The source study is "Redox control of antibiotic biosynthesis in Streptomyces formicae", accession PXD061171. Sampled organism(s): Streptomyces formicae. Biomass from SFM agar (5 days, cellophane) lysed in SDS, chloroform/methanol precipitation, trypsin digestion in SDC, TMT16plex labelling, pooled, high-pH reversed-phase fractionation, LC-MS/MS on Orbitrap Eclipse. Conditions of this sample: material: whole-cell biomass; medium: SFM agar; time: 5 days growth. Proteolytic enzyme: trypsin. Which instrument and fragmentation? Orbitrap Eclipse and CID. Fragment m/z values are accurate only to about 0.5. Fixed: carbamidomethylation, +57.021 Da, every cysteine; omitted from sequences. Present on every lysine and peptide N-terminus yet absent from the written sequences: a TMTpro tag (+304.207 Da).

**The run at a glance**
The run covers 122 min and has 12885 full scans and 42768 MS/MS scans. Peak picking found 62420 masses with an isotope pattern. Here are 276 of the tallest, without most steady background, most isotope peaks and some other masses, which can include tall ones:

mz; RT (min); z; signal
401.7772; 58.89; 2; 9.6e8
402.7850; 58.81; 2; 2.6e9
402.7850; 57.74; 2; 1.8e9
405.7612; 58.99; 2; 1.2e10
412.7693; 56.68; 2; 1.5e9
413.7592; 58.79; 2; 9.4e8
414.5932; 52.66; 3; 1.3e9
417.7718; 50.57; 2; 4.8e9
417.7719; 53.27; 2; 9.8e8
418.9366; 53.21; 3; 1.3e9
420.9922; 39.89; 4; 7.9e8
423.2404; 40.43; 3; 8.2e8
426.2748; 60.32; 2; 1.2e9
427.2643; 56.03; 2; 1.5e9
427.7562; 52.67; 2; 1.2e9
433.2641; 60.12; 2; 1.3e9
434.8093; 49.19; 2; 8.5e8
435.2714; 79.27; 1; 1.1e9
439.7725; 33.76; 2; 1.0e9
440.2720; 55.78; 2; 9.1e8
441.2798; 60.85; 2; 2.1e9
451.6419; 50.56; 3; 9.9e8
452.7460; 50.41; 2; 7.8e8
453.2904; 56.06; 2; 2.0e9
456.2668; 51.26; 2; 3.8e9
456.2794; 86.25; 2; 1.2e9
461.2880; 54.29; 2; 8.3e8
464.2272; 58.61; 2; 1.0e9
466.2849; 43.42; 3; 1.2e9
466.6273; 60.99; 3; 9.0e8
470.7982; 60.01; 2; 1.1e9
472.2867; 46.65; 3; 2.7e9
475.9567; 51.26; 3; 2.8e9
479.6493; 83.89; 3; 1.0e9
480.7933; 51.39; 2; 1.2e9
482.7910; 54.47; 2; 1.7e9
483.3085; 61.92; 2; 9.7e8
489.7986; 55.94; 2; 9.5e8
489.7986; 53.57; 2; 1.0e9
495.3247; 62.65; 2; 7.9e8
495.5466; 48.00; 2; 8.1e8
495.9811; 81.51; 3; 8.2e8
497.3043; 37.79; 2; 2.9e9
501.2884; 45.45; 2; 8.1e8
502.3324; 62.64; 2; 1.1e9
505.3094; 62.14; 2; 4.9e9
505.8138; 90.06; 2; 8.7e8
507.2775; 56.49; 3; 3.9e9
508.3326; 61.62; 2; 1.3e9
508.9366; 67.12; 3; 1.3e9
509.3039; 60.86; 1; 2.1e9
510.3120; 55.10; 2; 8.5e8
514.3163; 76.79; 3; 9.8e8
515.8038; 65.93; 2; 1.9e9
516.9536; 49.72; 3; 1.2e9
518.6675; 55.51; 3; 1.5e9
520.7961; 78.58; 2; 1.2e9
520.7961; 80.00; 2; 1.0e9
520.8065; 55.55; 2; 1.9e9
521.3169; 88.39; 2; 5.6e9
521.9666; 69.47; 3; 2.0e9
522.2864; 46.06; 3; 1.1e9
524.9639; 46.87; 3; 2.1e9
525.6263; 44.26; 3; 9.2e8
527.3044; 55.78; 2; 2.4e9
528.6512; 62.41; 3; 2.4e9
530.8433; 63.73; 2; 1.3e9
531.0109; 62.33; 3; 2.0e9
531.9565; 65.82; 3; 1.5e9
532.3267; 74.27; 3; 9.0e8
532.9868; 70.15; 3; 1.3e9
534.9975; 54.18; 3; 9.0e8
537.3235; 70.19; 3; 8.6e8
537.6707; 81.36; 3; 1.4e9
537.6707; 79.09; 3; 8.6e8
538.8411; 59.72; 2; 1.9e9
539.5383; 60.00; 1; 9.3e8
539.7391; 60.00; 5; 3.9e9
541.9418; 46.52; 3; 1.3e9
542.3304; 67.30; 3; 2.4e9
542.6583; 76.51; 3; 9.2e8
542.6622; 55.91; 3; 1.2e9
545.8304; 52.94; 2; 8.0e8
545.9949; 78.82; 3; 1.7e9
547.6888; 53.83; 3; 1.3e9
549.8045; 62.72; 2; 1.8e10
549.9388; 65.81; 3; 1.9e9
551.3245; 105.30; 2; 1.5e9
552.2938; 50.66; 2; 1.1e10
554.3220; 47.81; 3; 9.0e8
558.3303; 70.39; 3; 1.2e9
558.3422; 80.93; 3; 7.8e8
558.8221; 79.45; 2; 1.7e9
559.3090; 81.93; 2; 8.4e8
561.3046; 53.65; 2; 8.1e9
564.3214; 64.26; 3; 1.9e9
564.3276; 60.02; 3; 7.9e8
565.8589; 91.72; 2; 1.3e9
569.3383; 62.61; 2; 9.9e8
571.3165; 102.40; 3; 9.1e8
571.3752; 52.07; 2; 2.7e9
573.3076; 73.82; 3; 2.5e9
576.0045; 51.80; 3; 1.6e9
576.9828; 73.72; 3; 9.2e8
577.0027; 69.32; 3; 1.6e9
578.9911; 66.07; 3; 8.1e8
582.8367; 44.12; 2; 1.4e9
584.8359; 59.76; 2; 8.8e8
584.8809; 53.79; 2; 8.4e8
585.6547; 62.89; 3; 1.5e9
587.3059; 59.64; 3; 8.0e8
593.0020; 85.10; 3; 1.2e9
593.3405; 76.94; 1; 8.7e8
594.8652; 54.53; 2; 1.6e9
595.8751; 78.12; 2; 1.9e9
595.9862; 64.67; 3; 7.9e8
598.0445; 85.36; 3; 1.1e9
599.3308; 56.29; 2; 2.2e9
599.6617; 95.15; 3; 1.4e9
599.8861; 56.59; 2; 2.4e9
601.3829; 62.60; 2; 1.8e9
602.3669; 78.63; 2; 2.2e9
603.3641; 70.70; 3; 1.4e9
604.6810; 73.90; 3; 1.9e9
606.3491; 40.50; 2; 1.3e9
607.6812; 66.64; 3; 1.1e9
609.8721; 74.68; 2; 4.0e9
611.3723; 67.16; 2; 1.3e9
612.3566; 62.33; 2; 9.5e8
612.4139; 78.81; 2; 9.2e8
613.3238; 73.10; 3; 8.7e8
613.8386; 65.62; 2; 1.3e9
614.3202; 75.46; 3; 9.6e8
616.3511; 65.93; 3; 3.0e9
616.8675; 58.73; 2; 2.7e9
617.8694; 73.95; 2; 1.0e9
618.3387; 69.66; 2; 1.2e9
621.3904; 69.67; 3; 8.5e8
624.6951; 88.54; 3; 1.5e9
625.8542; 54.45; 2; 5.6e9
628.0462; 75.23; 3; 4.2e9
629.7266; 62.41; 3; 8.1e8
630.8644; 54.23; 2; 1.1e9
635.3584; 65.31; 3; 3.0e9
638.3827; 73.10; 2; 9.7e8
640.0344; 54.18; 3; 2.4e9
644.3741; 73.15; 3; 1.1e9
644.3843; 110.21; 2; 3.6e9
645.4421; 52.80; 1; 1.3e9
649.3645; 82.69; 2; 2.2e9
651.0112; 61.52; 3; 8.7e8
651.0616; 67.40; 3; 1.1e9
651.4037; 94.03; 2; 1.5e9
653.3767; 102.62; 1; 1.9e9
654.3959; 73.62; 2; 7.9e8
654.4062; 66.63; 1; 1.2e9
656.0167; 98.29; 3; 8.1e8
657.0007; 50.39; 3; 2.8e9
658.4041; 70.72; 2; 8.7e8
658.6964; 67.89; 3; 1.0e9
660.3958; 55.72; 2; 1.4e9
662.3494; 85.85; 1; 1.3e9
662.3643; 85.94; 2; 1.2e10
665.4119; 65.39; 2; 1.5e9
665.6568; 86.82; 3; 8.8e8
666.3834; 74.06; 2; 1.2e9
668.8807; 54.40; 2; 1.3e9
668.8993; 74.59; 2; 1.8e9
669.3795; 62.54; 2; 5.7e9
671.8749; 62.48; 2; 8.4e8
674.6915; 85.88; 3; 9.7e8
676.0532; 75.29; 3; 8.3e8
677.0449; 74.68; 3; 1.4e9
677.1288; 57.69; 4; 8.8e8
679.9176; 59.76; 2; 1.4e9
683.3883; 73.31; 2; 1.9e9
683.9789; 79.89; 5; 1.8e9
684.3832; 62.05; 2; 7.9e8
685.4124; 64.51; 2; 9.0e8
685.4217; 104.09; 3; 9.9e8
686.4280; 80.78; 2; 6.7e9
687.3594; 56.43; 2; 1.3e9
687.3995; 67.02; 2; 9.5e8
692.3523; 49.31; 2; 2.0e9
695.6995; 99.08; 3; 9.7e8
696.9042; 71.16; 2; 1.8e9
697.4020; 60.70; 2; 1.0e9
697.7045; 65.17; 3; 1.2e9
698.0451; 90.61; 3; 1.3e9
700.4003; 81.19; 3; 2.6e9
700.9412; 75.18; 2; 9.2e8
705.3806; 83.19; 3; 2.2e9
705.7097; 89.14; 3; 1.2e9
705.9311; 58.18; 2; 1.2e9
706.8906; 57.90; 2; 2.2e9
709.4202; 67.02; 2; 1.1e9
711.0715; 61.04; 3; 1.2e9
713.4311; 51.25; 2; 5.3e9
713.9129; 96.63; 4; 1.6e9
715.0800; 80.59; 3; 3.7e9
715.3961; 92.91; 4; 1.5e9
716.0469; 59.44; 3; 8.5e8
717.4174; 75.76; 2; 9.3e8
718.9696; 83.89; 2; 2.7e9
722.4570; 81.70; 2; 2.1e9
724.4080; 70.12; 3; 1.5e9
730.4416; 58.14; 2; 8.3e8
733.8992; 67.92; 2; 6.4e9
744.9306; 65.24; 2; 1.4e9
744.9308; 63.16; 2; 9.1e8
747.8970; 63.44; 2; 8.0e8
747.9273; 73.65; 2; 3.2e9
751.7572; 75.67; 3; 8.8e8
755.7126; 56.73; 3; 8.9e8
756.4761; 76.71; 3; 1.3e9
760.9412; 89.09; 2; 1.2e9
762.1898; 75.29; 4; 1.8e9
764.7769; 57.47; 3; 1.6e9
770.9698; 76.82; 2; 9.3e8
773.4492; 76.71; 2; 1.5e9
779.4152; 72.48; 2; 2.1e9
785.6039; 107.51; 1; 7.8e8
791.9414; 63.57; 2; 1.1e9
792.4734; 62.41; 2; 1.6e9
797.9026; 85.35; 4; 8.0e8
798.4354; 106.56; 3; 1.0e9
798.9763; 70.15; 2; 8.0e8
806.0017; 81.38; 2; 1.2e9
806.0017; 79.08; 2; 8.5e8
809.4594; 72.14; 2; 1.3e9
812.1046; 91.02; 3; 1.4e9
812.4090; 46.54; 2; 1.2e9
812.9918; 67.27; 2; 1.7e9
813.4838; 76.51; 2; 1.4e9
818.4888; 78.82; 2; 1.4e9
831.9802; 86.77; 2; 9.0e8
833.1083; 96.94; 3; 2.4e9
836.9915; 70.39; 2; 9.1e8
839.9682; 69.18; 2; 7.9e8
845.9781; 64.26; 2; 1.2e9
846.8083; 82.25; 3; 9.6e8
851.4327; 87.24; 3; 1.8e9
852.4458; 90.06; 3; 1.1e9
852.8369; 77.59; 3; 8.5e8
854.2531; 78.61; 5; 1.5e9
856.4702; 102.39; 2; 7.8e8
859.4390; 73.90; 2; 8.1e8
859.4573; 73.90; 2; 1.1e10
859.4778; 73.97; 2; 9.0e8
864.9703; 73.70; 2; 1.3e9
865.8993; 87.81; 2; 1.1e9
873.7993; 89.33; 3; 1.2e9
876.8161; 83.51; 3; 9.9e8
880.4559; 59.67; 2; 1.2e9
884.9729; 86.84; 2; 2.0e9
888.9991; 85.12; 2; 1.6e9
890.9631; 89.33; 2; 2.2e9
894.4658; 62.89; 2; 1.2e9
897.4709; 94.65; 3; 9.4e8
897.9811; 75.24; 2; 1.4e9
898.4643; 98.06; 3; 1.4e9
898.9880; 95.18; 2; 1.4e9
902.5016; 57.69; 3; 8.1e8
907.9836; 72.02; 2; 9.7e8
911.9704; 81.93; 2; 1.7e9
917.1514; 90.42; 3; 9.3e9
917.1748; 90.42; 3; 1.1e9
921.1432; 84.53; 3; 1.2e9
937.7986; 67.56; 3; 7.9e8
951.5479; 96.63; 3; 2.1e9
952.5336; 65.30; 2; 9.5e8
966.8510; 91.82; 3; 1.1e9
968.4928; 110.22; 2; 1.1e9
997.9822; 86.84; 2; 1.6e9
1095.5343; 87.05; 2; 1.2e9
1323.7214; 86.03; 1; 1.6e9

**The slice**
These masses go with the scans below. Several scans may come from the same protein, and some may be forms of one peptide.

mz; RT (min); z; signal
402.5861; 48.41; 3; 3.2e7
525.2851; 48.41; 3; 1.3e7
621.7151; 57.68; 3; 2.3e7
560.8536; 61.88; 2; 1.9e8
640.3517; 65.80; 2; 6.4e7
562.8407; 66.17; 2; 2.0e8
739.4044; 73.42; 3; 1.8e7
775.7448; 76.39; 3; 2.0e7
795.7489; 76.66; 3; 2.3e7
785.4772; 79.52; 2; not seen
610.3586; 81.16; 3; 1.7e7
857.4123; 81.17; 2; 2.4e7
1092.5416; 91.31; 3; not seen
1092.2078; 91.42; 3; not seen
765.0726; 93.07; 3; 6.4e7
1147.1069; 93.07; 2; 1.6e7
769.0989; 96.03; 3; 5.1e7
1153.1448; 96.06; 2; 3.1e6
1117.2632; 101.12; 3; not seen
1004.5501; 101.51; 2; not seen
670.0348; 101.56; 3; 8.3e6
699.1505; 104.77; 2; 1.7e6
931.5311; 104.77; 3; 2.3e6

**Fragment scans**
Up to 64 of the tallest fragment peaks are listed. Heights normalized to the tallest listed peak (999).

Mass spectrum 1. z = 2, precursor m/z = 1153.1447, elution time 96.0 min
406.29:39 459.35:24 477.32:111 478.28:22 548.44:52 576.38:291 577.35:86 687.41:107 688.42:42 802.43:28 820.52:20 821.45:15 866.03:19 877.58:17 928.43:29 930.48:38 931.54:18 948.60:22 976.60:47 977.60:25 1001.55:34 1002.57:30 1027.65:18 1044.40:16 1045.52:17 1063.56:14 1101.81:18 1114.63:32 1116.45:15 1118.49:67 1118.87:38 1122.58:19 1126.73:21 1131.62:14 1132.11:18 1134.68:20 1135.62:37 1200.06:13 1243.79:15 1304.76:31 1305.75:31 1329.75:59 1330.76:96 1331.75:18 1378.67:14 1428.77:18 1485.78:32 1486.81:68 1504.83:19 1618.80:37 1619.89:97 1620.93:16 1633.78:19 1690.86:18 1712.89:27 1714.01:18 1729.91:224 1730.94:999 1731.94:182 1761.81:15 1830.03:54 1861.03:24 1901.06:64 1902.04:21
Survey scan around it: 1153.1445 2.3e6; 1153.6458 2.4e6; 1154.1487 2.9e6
Assignments:
mz,ion
687.41,y7
930.48,y9
1001.55,y10
1114.63,y11
1329.75,y13
1729.91,y17
406.29,b1
477.32,b2
576.38,b3
820.52,b5
976.60,b7
1304.76,b10
1618.80,b13
1712.89,y17-NH3
459.35,b2-H2O
1486.81,b12-NH3
548.44,a3
948.60,a7
478.28,b2 M+1
577.35,b3 M+1
688.42,y7 M+1
931.54,y9 M+1
977.60,b7 M+1
1305.75,b10 M+1
1714.01,y17-NH3 M+1
Call: TAVPFGVSQLAQDAAVASLR
Chance of being right: 0.99

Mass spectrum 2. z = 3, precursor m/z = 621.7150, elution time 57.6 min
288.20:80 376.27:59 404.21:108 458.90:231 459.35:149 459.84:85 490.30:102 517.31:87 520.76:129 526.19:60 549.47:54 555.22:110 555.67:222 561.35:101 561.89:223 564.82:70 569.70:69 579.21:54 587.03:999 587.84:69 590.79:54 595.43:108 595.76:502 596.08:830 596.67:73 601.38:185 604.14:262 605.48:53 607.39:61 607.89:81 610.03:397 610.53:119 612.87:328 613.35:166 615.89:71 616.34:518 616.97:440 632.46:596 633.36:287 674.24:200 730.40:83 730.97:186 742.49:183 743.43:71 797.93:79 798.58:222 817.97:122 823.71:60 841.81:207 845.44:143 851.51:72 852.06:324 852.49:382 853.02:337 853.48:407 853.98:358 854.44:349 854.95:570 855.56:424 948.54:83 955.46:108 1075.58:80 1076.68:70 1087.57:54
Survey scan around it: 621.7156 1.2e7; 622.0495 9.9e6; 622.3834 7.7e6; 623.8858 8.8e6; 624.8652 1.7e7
Assignments:
mz,ion
742.49,y8
616.34,y10++
674.24,y11++
730.40,y12++
404.21,b1
517.31,b2
632.46,b3
561.35,b5++
610.03,b6++
845.44,b12++
607.39,y10-H2O++
376.27,a1
615.89,p-H2O+++
633.36,b3 M+1
743.43,y8 M+1
Call: VLN[+0.9840]GKPGVAAATR
Chance of being right: 0.98

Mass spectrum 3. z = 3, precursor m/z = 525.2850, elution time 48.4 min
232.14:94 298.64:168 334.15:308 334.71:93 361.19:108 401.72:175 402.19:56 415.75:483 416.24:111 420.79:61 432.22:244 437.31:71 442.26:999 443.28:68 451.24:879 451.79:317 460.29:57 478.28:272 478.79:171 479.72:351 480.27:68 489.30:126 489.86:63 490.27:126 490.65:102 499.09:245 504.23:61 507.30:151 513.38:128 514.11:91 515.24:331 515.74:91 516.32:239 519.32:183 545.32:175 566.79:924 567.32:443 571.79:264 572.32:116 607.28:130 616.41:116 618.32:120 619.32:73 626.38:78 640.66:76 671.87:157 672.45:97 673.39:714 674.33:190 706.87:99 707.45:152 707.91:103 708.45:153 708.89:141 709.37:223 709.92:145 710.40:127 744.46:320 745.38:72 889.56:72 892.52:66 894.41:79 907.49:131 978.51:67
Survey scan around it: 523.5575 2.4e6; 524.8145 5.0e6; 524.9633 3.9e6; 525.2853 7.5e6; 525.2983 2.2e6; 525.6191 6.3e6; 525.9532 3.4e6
Assignments:
mz,ion
232.14,y2
361.19,y3
432.22,y4
545.32,y5
616.41,y6
673.39,y7
744.46,y8
907.49,y9
978.51,y10
489.86,y10++
566.79,y12++
442.26,b1
298.64,b3++
334.15,b4++
415.75,b5++
451.24,b6++
479.72,b7++
515.24,b8++
571.79,b9++
607.28,b10++
671.87,b11++
889.56,y9-H2O
519.32,p-H2O+++
443.28,b1 M+1
674.33,y7 M+1
745.38,y8 M+1
Call: HPGAYAGALAEGR
Chance of being right: 0.99

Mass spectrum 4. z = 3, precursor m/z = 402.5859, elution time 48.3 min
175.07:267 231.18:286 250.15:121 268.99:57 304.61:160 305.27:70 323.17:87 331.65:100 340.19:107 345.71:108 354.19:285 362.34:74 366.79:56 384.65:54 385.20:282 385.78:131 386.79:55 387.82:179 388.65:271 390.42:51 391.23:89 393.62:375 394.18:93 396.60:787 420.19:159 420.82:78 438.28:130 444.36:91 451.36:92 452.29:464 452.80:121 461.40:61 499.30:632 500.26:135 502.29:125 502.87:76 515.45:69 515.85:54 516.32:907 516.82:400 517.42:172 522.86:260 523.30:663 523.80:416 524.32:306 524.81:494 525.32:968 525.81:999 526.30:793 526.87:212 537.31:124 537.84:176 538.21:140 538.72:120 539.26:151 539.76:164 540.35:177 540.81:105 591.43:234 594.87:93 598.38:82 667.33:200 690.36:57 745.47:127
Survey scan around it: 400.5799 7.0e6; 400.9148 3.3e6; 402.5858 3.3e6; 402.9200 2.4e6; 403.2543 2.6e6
Assignments:
mz,ion
175.07,y1
499.30,y4
250.15,y4++
598.38,y5
745.47,y6
461.40,b1
231.18,b1++
354.19,b3++
452.29,b5++
516.32,b6++
385.20,y3-NH3
690.36,b3-NH3
396.60,p-H2O+++
500.26,y4 M+1
Call: RFVPVQR
Chance of being right: 0.95

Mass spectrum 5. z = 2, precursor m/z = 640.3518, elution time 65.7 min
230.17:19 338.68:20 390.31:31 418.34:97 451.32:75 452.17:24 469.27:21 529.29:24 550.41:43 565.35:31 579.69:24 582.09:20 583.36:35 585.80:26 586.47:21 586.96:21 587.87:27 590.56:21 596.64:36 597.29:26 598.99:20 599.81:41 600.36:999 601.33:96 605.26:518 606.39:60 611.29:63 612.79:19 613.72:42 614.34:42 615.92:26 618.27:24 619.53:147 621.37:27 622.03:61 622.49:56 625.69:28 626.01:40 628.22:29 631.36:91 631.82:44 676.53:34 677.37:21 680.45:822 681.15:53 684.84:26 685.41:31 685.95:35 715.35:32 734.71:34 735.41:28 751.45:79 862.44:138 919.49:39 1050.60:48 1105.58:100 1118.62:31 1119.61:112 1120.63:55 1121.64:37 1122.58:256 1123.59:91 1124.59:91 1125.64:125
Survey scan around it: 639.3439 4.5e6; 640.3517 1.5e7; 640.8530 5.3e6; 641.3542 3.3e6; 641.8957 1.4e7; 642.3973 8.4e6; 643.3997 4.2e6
Assignments:
mz,ion
529.29,y5
600.36,y6
715.35,y7
862.44,y8
418.34,b1
565.35,b2
680.45,b3
751.45,b4
919.49,b6
1105.58,b8
583.36,y6-NH3
390.31,a1
631.36,p-H2O++
601.33,y6 M+1
Call: LFDAPAGER
Chance of being right: 0.99

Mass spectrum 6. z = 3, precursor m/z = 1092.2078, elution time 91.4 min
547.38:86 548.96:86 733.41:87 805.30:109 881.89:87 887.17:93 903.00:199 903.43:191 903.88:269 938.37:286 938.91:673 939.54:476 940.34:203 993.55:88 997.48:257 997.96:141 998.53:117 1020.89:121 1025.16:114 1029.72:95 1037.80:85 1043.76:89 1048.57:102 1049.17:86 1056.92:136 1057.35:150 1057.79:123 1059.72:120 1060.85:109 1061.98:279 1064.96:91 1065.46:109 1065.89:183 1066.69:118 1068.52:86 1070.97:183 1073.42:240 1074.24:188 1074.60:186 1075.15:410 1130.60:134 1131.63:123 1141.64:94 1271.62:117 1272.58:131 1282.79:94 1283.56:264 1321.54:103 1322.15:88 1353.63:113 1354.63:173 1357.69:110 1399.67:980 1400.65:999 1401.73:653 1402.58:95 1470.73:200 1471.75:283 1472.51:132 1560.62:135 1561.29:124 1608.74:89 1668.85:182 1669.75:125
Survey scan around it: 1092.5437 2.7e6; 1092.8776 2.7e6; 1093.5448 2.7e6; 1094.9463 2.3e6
Assignments:
mz,ion
733.41,y6
1130.60,y10
1399.67,y13
547.38,b2
997.48,b6
1353.63,b10
903.00,b13++
938.91,b14++
1271.62,b21++
1068.52,a7
1470.73,y14 or b25++
1400.65,y13 M+1
Call: ELTYEGVADAWQHAPGDALNVVAVECR
Chance of being right: 0.90

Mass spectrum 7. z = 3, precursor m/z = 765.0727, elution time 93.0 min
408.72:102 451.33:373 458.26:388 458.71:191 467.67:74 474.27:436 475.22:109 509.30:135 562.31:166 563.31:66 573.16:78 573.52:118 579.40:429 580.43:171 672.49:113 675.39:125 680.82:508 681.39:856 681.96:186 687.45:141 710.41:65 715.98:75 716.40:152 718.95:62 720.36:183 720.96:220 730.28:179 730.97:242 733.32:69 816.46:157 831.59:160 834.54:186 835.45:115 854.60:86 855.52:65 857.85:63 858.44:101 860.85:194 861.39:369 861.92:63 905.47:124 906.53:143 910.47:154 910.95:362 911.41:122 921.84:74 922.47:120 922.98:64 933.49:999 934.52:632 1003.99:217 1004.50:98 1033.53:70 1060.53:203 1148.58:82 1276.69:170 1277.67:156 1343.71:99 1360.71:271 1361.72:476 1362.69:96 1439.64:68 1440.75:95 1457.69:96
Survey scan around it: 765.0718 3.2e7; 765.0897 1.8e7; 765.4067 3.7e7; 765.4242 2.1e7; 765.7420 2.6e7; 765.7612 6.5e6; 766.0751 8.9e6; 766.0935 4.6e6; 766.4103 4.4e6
Assignments:
mz,ion
474.27,y3
720.36,y5
905.47,y7
1033.53,y8
1360.71,y11
680.82,y11++
733.32,b4
933.49,b6
861.39,b13++
910.95,b14++
1003.99,b15++
1060.53,b16++
1343.71,y11-NH3
716.40,b4-NH3
730.28,b11++ or y12++
816.46,b5-H2O or y6-H2O
834.54,y6 or b5
475.22,y3 M+1
934.52,b6 M+1
Call: GQGWTVPETQANFVWLR
Chance of being right: 0.99

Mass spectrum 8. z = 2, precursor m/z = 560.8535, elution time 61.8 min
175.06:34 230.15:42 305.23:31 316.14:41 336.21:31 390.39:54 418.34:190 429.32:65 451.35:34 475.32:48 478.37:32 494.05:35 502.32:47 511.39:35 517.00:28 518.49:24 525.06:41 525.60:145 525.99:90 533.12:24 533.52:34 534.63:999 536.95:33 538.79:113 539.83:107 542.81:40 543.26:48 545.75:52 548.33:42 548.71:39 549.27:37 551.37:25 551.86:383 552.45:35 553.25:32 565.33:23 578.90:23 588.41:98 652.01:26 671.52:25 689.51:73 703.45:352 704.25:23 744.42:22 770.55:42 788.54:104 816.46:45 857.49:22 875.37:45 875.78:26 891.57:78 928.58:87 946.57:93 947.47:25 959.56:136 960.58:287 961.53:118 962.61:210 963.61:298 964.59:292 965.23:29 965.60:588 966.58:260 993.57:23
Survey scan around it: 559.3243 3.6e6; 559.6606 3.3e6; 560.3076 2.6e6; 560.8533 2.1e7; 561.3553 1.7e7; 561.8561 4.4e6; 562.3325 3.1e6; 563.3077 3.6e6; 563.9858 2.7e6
Assignments:
mz,ion
175.06,y1
703.45,y7
418.34,b1
475.32,b2
588.41,b3
689.51,b4
788.54,b5
946.57,b7
316.14,y3-NH3
671.52,b4-H2O
770.55,b5-H2O
857.49,b6-H2O
928.58,b7-H2O
390.39,a1
551.86,p-H2O++
704.25,y7 M+1
947.47,b7 M+1
Call: IGITVSAR
Chance of being right: 0.99

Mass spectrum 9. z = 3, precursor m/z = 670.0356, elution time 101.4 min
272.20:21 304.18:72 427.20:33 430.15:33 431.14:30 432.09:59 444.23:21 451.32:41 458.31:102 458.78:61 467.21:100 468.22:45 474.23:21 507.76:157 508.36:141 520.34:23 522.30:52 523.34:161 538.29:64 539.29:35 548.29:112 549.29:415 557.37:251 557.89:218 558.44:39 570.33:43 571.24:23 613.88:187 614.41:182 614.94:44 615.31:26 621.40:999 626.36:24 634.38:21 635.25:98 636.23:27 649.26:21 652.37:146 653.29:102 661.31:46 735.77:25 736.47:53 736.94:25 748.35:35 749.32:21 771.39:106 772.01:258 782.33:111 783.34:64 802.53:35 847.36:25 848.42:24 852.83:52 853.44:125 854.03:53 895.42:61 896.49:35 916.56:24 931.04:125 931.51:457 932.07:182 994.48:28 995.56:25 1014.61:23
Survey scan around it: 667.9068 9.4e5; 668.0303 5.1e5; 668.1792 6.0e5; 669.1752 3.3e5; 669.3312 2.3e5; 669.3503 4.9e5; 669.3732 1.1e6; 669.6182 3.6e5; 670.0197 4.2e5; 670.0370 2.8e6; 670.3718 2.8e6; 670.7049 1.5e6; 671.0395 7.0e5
Assignments:
mz,ion
304.18,y2
467.21,y3
538.29,y4
782.33,y6
895.42,y7
994.48,y8
802.53,b5
458.31,b6++
1014.61,b7
507.76,b7++
557.37,b8++
613.88,b9++
771.39,b12++
853.44,b13++
931.51,b14++
520.34,y4-H2O
649.26,y5-H2O
570.33,b3-H2O
548.29,b8-H2O++
783.34,y6 M+1
896.49,y7 M+1
Call: VPSDVLVVLDEAYRE
Chance of being right: 0.90

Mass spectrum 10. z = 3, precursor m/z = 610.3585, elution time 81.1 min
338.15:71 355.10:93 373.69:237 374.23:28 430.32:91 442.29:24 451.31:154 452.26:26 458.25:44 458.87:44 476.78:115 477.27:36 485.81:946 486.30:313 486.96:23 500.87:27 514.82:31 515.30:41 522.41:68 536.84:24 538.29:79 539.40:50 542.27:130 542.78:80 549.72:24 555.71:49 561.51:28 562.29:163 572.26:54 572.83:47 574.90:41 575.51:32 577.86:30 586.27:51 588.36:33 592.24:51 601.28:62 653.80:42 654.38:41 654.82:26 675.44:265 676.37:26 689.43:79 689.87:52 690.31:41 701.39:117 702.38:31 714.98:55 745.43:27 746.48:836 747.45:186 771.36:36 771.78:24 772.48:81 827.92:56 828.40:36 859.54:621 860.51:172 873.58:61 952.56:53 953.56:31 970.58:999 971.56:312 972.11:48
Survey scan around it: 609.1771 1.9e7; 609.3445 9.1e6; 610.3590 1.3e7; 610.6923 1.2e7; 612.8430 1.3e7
Assignments:
mz,ion
538.29,y4
701.39,y5
772.48,y6
873.58,y7
970.58,y8
485.81,y8++
542.27,y9++
577.86,y10++
562.29,b3
675.44,b4
746.48,b5
859.54,b6
430.32,b6++
714.98,b11++
476.78,y8-H2O++
676.37,b4 M+1
702.38,y5 M+1
747.45,b5 M+1
860.51,b6 M+1
971.56,y8 M+1
Call: EAGLALPTAYHLLR
Chance of being right: 0.99

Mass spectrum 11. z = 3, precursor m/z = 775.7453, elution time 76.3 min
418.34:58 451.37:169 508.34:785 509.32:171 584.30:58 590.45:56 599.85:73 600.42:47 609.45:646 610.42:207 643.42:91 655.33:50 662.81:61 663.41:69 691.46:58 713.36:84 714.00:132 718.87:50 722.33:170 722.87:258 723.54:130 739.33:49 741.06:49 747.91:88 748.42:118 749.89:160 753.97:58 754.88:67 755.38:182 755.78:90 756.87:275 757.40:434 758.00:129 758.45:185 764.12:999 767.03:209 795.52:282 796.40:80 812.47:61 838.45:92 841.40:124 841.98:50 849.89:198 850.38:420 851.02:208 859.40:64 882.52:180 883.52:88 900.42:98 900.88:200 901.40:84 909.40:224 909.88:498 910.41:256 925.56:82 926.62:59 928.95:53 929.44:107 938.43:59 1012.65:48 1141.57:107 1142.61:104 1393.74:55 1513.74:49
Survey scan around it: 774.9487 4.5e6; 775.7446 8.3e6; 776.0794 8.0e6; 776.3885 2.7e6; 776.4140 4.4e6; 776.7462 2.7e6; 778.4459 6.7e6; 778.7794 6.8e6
Assignments:
mz,ion
451.37,y1
508.34,y2
609.45,y3
795.52,y4
882.52,y5
418.34,b1
590.45,b3
691.46,b4
838.45,b5
925.56,b6
1012.65,b7
1141.57,b8
599.85,b9++
643.42,b10++
722.33,b12++
909.88,b15++
662.81,b11-H2O++
713.36,b12-H2O++
849.89,b14-H2O++
900.42,b15-H2O++
928.95,b16-H2O++
509.32,y2 M+1
610.42,y3 M+1
796.40,y4 M+1
883.52,y5 M+1
926.62,b6 M+1
Call: LTATFSSEGSGTSWTGK
Chance of being right: 0.99

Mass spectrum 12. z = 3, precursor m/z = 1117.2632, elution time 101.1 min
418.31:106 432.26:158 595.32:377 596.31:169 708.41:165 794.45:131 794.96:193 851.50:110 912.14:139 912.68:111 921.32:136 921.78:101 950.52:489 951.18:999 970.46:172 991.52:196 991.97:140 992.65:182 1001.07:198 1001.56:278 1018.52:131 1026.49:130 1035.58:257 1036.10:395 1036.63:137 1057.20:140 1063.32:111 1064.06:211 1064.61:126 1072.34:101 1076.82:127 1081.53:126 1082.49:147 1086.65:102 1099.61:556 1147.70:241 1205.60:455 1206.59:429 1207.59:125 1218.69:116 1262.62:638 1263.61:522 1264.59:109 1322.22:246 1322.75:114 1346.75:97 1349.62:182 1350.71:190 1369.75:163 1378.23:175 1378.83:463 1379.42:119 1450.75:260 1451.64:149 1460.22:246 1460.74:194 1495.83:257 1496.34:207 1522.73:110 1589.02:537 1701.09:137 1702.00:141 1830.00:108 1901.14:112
Assignments:
mz,ion
432.26,y3
595.32,y4
708.41,y5
1205.60,y10
1262.62,y11
1349.62,y12
1450.75,y13
418.31,b1
991.52,b8
1147.70,b10
1218.69,b11
1346.75,b12
794.45,b14++
1701.09,b15
950.52,b17++
1001.56,b18++
1378.23,b26++
1460.22,b27++
1035.58,b19-H2O++
1064.06,b20-H2O++
596.31,y4 M+1
1206.59,y10 M+1
1263.61,y11 M+1
1350.71,y12 M+1
1451.64,y13 M+1
1702.00,b15 M+1
Call: IATGTGSVGVAQQLLQATSGPGDEVIYAWR
Chance of being right: 0.90

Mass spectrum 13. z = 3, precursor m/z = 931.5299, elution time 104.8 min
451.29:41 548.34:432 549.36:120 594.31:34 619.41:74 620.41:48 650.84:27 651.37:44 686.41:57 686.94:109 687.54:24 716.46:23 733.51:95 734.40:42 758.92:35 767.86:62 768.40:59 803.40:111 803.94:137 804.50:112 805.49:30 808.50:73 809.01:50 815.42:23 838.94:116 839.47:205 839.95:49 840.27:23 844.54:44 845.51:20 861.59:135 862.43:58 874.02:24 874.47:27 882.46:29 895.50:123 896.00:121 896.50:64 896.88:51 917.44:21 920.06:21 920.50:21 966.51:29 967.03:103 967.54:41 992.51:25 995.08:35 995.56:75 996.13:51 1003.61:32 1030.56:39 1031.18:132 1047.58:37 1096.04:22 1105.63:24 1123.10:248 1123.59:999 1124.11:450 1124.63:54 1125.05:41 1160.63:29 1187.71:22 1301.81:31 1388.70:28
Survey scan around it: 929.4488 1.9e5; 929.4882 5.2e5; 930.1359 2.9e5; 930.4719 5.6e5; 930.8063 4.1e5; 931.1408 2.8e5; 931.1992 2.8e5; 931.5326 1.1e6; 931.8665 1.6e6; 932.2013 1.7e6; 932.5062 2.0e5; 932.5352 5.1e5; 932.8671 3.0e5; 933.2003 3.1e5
Assignments:
mz,ion
451.29,y1
548.34,y2
619.41,y3
733.51,y4
804.50,y5
861.59,y6
874.47,b5
838.94,b13++
967.03,b16++
995.08,b17++
1030.56,b18++
1123.59,b20++
716.46,y4-NH3
803.40,y14++ or b12++
895.50,y16++ or b14++
549.36,y2 M+1
734.40,y4 M+1
805.49,y5 M+1
862.43,y6 M+1
Call: QALEQEALLAYAAIAAGANAPK
Chance of being right: 0.90

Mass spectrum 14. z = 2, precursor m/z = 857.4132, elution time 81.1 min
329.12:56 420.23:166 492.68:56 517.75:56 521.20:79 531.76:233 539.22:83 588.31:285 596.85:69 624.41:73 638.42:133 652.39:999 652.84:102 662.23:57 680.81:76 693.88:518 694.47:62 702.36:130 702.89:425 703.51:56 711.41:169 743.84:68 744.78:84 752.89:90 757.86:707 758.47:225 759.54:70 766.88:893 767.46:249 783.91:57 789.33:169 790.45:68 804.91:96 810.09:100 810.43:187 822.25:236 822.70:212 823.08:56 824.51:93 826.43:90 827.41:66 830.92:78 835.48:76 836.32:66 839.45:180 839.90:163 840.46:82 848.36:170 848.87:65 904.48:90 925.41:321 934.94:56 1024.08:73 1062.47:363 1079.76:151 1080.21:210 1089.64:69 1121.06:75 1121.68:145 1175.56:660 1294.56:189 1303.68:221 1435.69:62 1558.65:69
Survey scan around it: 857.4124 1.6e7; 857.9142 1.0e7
Assignments:
mz,ion
539.22,y4
652.39,y5
789.33,y6
904.48,y7
1294.56,y10
420.23,b1
624.41,b3
810.43,b4
925.41,b5
1062.47,b6
531.76,b6++
1175.56,b7
588.31,b7++
1303.68,b8
702.89,b9++
766.88,b10++
521.20,y4-H2O
693.88,b9-H2O++
757.86,b10-H2O++
848.36,p-H2O++
790.45,y6 M+1
Call: DGFWDHLQTQY
Chance of being right: 0.99

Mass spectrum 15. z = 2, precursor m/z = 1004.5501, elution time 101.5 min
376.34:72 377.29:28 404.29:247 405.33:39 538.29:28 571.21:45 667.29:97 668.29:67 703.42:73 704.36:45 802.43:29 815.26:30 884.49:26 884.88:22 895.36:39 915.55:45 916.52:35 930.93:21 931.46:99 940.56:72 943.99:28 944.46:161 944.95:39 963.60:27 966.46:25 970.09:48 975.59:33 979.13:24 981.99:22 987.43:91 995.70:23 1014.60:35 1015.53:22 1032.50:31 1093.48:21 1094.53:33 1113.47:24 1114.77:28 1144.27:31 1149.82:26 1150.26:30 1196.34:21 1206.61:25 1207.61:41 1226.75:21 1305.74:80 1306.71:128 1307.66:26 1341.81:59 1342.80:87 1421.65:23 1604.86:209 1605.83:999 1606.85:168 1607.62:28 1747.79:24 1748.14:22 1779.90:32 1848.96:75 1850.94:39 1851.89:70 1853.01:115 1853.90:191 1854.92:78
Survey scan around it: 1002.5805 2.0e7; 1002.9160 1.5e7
Same neutral mass as scan 9, at another charge and at about the same time. The peaks in common include that scan's b5, b7, b14++, y4 and y7.
Assignments:
mz,ion
538.29,y4
667.29,y5
895.36,y7
1093.48,y9
1206.61,y10
1305.74,y11
1604.86,y14
404.29,b1
703.42,b4
802.43,b5
915.55,b6
1014.60,b7
1226.75,b9
1341.81,b10
931.46,b14++
376.34,a1
995.70,p-H2O++
405.33,b1 M+1
1015.53,b7 M+1
Call: VPSDVLVVLDEAYRE
Chance of being right: 0.99

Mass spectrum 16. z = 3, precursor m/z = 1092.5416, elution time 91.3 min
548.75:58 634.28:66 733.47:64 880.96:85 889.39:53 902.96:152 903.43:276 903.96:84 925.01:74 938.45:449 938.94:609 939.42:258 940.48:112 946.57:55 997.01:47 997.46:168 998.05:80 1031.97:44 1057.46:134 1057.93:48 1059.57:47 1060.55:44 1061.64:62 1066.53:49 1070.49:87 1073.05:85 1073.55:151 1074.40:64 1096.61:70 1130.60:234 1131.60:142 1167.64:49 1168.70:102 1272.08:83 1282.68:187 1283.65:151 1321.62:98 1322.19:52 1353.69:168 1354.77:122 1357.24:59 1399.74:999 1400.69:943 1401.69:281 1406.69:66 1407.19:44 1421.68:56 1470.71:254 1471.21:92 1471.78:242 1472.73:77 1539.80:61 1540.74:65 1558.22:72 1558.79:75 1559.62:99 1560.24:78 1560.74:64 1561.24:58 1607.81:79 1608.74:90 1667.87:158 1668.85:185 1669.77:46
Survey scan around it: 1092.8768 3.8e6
Assignments:
mz,ion
634.28,y5
733.47,y6
946.57,y8
1059.57,y9
1130.60,y10
1399.74,y13
1607.81,y15
997.01,y18++
1421.68,y26++
1096.61,b7
1167.64,b8
1282.68,b9
1353.69,b10
1539.80,b11
1667.87,b12
903.43,b13++
938.94,b14++
1073.05,b17++
1272.08,b21++
1321.62,b22++
1406.69,b24++
1471.21,b25++
1131.60,y10 M+1
1283.65,b9 M+1
1354.77,b10 M+1
1400.69,y13 M+1
1540.74,b11 M+1
1608.74,y15 M+1
1668.85,b12 M+1
Call: ELTYEGVADAWQHAPGDALNVVAVECR as its M+1 isotope
Chance of being right: 0.45
Could also be: ELTYEGVADAWQ[+0.9840]HAPGDALNVVAVECR 0.40; ELTYEGVADAWQHAPGDALN[+0.9840]VVAVECR 0.10

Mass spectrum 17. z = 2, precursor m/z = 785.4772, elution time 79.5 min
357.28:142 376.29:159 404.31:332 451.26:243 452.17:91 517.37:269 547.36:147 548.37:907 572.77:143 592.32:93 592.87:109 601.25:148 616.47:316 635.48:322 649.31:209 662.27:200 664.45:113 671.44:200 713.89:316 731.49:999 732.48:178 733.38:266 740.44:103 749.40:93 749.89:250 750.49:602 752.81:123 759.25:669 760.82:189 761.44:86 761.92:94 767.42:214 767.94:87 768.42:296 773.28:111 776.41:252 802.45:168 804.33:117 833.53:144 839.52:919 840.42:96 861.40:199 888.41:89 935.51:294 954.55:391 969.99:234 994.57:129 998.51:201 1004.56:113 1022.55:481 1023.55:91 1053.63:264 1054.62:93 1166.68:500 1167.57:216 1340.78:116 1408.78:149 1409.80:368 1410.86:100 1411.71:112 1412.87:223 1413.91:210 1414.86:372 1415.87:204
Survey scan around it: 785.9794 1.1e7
Assignments:
mz,ion
451.26,y1
548.37,y2
635.48,y3
839.52,y5
954.55,y6
1053.63,y7
1166.68,y8
404.31,b1
517.37,b2
616.47,b3
731.49,b4
935.51,b6
1022.55,b7
1004.56,b7-H2O
376.29,a1
994.57,a7
776.41,p-H2O++
452.17,y1 M+1
732.48,b4 M+1
840.42,y5 M+1
1023.55,b7 M+1
1054.62,y7 M+1
1167.57,y8 M+1
Call: VLVDGFSPK
Chance of being right: 0.99

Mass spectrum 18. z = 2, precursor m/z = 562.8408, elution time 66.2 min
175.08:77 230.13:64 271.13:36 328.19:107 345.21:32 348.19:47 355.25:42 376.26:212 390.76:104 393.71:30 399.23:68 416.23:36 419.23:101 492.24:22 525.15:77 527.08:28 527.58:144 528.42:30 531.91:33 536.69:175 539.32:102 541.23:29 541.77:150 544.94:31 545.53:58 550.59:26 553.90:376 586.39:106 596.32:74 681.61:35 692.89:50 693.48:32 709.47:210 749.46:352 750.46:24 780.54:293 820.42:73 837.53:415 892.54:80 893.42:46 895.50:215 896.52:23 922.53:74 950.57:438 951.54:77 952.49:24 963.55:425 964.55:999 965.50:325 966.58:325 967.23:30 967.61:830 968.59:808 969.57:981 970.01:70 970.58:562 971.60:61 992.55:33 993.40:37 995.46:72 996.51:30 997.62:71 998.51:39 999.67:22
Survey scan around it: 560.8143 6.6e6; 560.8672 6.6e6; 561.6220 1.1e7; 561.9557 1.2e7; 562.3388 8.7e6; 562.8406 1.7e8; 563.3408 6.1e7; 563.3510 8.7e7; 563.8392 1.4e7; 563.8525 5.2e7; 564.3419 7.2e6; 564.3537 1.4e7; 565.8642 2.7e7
Assignments:
mz,ion
175.08,y1
345.21,y3
416.23,y4
586.39,y6
749.46,y7
376.26,b1
539.32,b2
596.32,b3
709.47,b4
780.54,b5
837.53,b6
950.57,b7
271.13,y2-NH3
328.19,y3-NH3
399.23,y4-NH3
348.19,a1
553.90,p-H2O++
750.46,y7 M+1
951.54,b7 M+1
Call: AYGLAGLR
Chance of being right: 0.99

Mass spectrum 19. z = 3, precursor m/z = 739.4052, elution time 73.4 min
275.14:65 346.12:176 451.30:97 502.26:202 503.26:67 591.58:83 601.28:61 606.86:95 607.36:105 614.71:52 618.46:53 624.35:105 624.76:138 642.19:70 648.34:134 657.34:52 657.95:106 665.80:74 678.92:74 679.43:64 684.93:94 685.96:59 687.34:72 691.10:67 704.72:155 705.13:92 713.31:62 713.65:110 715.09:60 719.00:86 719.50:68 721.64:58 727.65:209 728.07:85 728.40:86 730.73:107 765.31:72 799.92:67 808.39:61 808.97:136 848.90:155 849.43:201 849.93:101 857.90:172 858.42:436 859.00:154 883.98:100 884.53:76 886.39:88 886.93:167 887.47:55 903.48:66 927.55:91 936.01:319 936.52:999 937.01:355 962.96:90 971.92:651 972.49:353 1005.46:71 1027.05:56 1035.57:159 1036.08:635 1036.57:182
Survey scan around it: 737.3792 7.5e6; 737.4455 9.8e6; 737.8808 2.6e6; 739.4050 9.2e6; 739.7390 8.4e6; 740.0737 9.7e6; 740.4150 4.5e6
Assignments:
mz,ion
275.14,y2
346.12,y3
502.26,y5
601.28,y6
903.48,y10
606.86,b9++
657.34,b10++
808.39,b14++
858.42,b15++
886.93,b16++
936.52,b17++
971.92,b18++
1035.57,b19++
728.40,y8-NH3
687.34,b4-H2O
727.65,b12-H2O++
503.26,y5 M+1
Call: FGVPVSHIATGTGSVGVAQQ
Chance of being right: 0.65
Could also be: FGVPVSHLATGTGSVGVAQQ 0.30

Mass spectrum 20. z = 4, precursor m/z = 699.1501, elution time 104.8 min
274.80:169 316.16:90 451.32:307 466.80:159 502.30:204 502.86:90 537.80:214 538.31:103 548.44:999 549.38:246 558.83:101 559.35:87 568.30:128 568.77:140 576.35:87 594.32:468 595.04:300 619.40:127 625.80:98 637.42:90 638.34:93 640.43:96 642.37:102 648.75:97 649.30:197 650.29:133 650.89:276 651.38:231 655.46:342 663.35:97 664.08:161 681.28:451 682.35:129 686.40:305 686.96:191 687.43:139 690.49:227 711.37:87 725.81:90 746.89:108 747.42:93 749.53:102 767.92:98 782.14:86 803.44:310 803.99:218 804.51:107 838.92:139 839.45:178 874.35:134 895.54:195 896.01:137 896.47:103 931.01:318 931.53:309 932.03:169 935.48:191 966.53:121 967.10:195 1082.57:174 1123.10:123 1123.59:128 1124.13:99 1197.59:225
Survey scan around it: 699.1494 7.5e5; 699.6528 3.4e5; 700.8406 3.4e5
Compared with scan 13, the neutral mass is about 1.00 Da heavier. The peaks in common include scan 13's b16++, b20++, y1, y2 and y3.
Assignments:
mz,ion
451.32,y1
548.44,y2
274.80,y2++
619.40,y3
466.80,y7++
594.32,y10++
711.37,y12++
746.89,y13++
803.44,y14++
895.54,y16++
747.42,b4
839.45,b13++
931.53,b15++
967.10,b16++
1123.59,b20++
549.38,y2 M+1
Call: Q[+0.9840]ALEQEALLAYAAIAAGANAPK
Chance of being right: 0.55
Could also be: QALEQEALLAYAAIAAGAN[+0.9840]APK 0.20; QALEQEALLAYAAIAAGANAPK as its M+1 isotope 0.15

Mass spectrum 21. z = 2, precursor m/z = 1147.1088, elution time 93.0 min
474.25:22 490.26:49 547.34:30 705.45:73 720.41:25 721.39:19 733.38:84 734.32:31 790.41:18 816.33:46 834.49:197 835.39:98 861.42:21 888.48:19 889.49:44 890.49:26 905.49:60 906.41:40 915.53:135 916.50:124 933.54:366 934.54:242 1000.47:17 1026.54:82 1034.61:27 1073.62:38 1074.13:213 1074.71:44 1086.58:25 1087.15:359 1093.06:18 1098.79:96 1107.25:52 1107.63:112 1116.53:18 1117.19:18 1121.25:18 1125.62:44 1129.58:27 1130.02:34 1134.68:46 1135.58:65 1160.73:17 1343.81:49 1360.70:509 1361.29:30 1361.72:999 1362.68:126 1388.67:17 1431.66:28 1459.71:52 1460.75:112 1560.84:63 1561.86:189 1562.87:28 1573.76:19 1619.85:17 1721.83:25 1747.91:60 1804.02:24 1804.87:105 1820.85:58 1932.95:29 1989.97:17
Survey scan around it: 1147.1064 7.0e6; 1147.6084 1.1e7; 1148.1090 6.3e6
Same neutral mass as scan 7, in a different charge state and at about the same time. Recurring here: scan 7's b4, b6, y3, y5 and y11.
Assignments:
mz,ion
474.25,y3
720.41,y5
1134.68,y9
1360.70,y11
1560.84,y13
1804.02,y15
490.26,b2
547.34,b3
733.38,b4
933.54,b6
1388.67,b10
1573.76,b12
888.48,y7-NH3
1343.81,y11-NH3
915.53,b6-H2O
705.45,a4
1431.66,a11
834.49,y6 or b5
734.32,b4 M+1
934.54,b6 M+1
Call: GQGWTVPETQANFVWLR
Chance of being right: 0.99

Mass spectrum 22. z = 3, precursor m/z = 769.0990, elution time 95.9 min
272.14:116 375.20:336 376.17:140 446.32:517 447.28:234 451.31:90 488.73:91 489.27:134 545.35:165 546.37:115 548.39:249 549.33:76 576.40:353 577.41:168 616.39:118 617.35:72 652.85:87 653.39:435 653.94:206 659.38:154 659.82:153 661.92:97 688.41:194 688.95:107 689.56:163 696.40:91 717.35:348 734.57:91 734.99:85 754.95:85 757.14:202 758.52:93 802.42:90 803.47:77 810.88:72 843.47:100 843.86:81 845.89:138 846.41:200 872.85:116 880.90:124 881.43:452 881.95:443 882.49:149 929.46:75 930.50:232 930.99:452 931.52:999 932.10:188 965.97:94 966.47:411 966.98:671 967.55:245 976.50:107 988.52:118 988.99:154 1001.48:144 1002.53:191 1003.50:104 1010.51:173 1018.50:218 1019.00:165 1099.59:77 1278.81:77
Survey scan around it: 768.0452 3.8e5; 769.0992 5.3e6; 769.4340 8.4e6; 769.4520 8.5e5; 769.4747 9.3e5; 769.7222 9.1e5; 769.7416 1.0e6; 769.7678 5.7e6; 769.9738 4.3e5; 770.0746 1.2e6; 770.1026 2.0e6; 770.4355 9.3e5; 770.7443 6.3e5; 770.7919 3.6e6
The same neutral mass as scan 1, in a different charge state and at about the same time. Recurring here: that scan's b3, b7, y9 and y10.
Assignments:
mz,ion
375.20,y3
446.32,y4
545.35,y5
616.39,y6
802.42,y8
930.50,y9
1001.48,y10
576.40,b3
976.50,b7
652.85,b10++
688.41,b11++
881.43,b15++
930.99,b16++
966.47,b17++
734.57,y15-H2O++
548.39,a3
577.41,b3 M+1
Call: TAVPFGVSQLAQDAAVASLR
Chance of being right: 0.90

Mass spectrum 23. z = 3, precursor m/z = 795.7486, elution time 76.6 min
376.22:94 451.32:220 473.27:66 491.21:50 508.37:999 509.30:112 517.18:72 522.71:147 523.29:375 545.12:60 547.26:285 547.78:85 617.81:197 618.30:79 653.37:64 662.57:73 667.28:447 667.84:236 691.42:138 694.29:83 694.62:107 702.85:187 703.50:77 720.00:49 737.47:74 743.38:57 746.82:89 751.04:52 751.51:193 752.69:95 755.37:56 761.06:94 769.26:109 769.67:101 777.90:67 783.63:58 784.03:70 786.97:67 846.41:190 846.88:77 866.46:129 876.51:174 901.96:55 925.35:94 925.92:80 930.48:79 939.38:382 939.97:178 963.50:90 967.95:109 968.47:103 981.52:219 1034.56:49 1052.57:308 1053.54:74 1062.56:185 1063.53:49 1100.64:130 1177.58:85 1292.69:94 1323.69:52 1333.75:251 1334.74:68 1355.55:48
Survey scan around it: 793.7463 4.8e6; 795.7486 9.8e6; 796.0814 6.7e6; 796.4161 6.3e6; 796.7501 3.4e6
Assignments:
mz,ion
451.32,y1
508.37,y2
751.51,y4
866.46,y5
981.52,y6
1052.57,y7
1323.69,y10
662.57,y10++
755.37,y12++
523.29,b2
691.42,b4
876.51,b6
963.50,b7
1062.56,b8
1177.58,b9
617.81,b10++
1333.75,b11
667.28,b11++
846.41,b15++
939.38,b16++
967.95,b17++
653.37,y10-H2O++
930.48,b16-H2O++
376.22,b1 or y4++
702.85,b12++ or y11-H2O++
509.30,y2 M+1
752.69,y4 M+1
1053.54,y7 M+1
1063.53,b8 M+1
1334.74,b11 M+1
Call: AFPAGQSVDGVADDGWGK
Chance of being right: 0.99

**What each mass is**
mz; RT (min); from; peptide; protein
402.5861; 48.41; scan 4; RFVPVQR; Maltose operon transcriptional repressor MalR, LacI family (A0A291Q6X8)
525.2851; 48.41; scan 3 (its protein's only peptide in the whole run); HPGAYAGALAEGR; Heme chaperone HemW (A0A291Q7I8) (rests on one peptide)
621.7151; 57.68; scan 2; VLN[+0.9840]GKPGVAAATR; Maltose operon transcriptional repressor MalR, LacI family (A0A291Q6X8)
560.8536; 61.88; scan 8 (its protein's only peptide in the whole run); IGITVSAR; SIMPL domain-containing protein (A0A291Q5H4) (rests on one peptide)
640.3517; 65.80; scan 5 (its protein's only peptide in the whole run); LFDAPAGER; RecB family exonuclease (A0A291Q4P4) (rests on one peptide)
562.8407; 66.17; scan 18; AYGLAGLR; pat
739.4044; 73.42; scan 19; FGVPVSHIATGTGSVGVAQQ (I or L uncertain); pat
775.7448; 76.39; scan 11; LTATFSSEGSGTSWTGK; chitinase (A0A291Q306)
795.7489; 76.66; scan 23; AFPAGQSVDGVADDGWGK; chitinase (A0A291Q306)
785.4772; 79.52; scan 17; VLVDGFSPK; Maltose operon transcriptional repressor MalR, LacI family (A0A291Q6X8)
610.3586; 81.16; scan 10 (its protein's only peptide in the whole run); EAGLALPTAYHLLR; Glycerol operon regulatory protein (A0A291QBM9) (rests on one peptide)
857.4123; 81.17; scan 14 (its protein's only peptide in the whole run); DGFWDHLQTQY; NYN domain-containing protein (A0A291QF01) (rests on one peptide)
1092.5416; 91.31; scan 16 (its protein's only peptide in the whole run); ELTYEGVADAWQHAPGDALNVVAVECR as its M+1 isotope (uncertain); Cobalt-precorrin-6y C5-methyltransferase (A0A291QHW5) (rests on one peptide)
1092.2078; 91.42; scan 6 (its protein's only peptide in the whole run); ELTYEGVADAWQHAPGDALNVVAVECR; Cobalt-precorrin-6y C5-methyltransferase (A0A291QHW5) (rests on one peptide)
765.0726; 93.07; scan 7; GQGWTVPETQANFVWLR; pat
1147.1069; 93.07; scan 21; GQGWTVPETQANFVWLR; pat
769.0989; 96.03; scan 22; TAVPFGVSQLAQDAAVASLR; pat
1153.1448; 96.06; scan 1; TAVPFGVSQLAQDAAVASLR; pat
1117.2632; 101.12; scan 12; IATGTGSVGVAQQLLQATSGPGDEVIYAWR; pat
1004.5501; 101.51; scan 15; VPSDVLVVLDEAYRE; pat
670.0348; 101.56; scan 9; VPSDVLVVLDEAYRE; pat
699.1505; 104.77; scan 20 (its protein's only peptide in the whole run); Q[+0.9840]ALEQEALLAYAAIAAGANAPK (uncertain); Flippase-like domain-containing protein (A0ABY3WF47) (rests on one peptide)
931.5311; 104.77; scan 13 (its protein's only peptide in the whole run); QALEQEALLAYAAIAAGANAPK; Flippase-like domain-containing protein (A0ABY3WF47) (rests on one peptide)

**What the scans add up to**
- Scans 1, 7, 9, 12, 15, 18, 19, 21 and 22: 6 peptides of Aromatic amino acid aminotransferase (pat, A0A291QBL9). These scans cover residues 77-113, 181-195, 224-231, 248-267 and 292-308 of its 359 residues.
- Scans 2, 4 and 17: 3 peptides of Maltose operon transcriptional repressor MalR, LacI family (KY5_2227, A0A291Q6X8). These scans cover residues 30-42, 153-161 and 198-204 of its 349 residues.
- Scans 11 and 23: 2 peptides of chitinase (KY5_0974, A0A291Q306). These scans cover residues 47-63 and 423-440 of its 771 residues.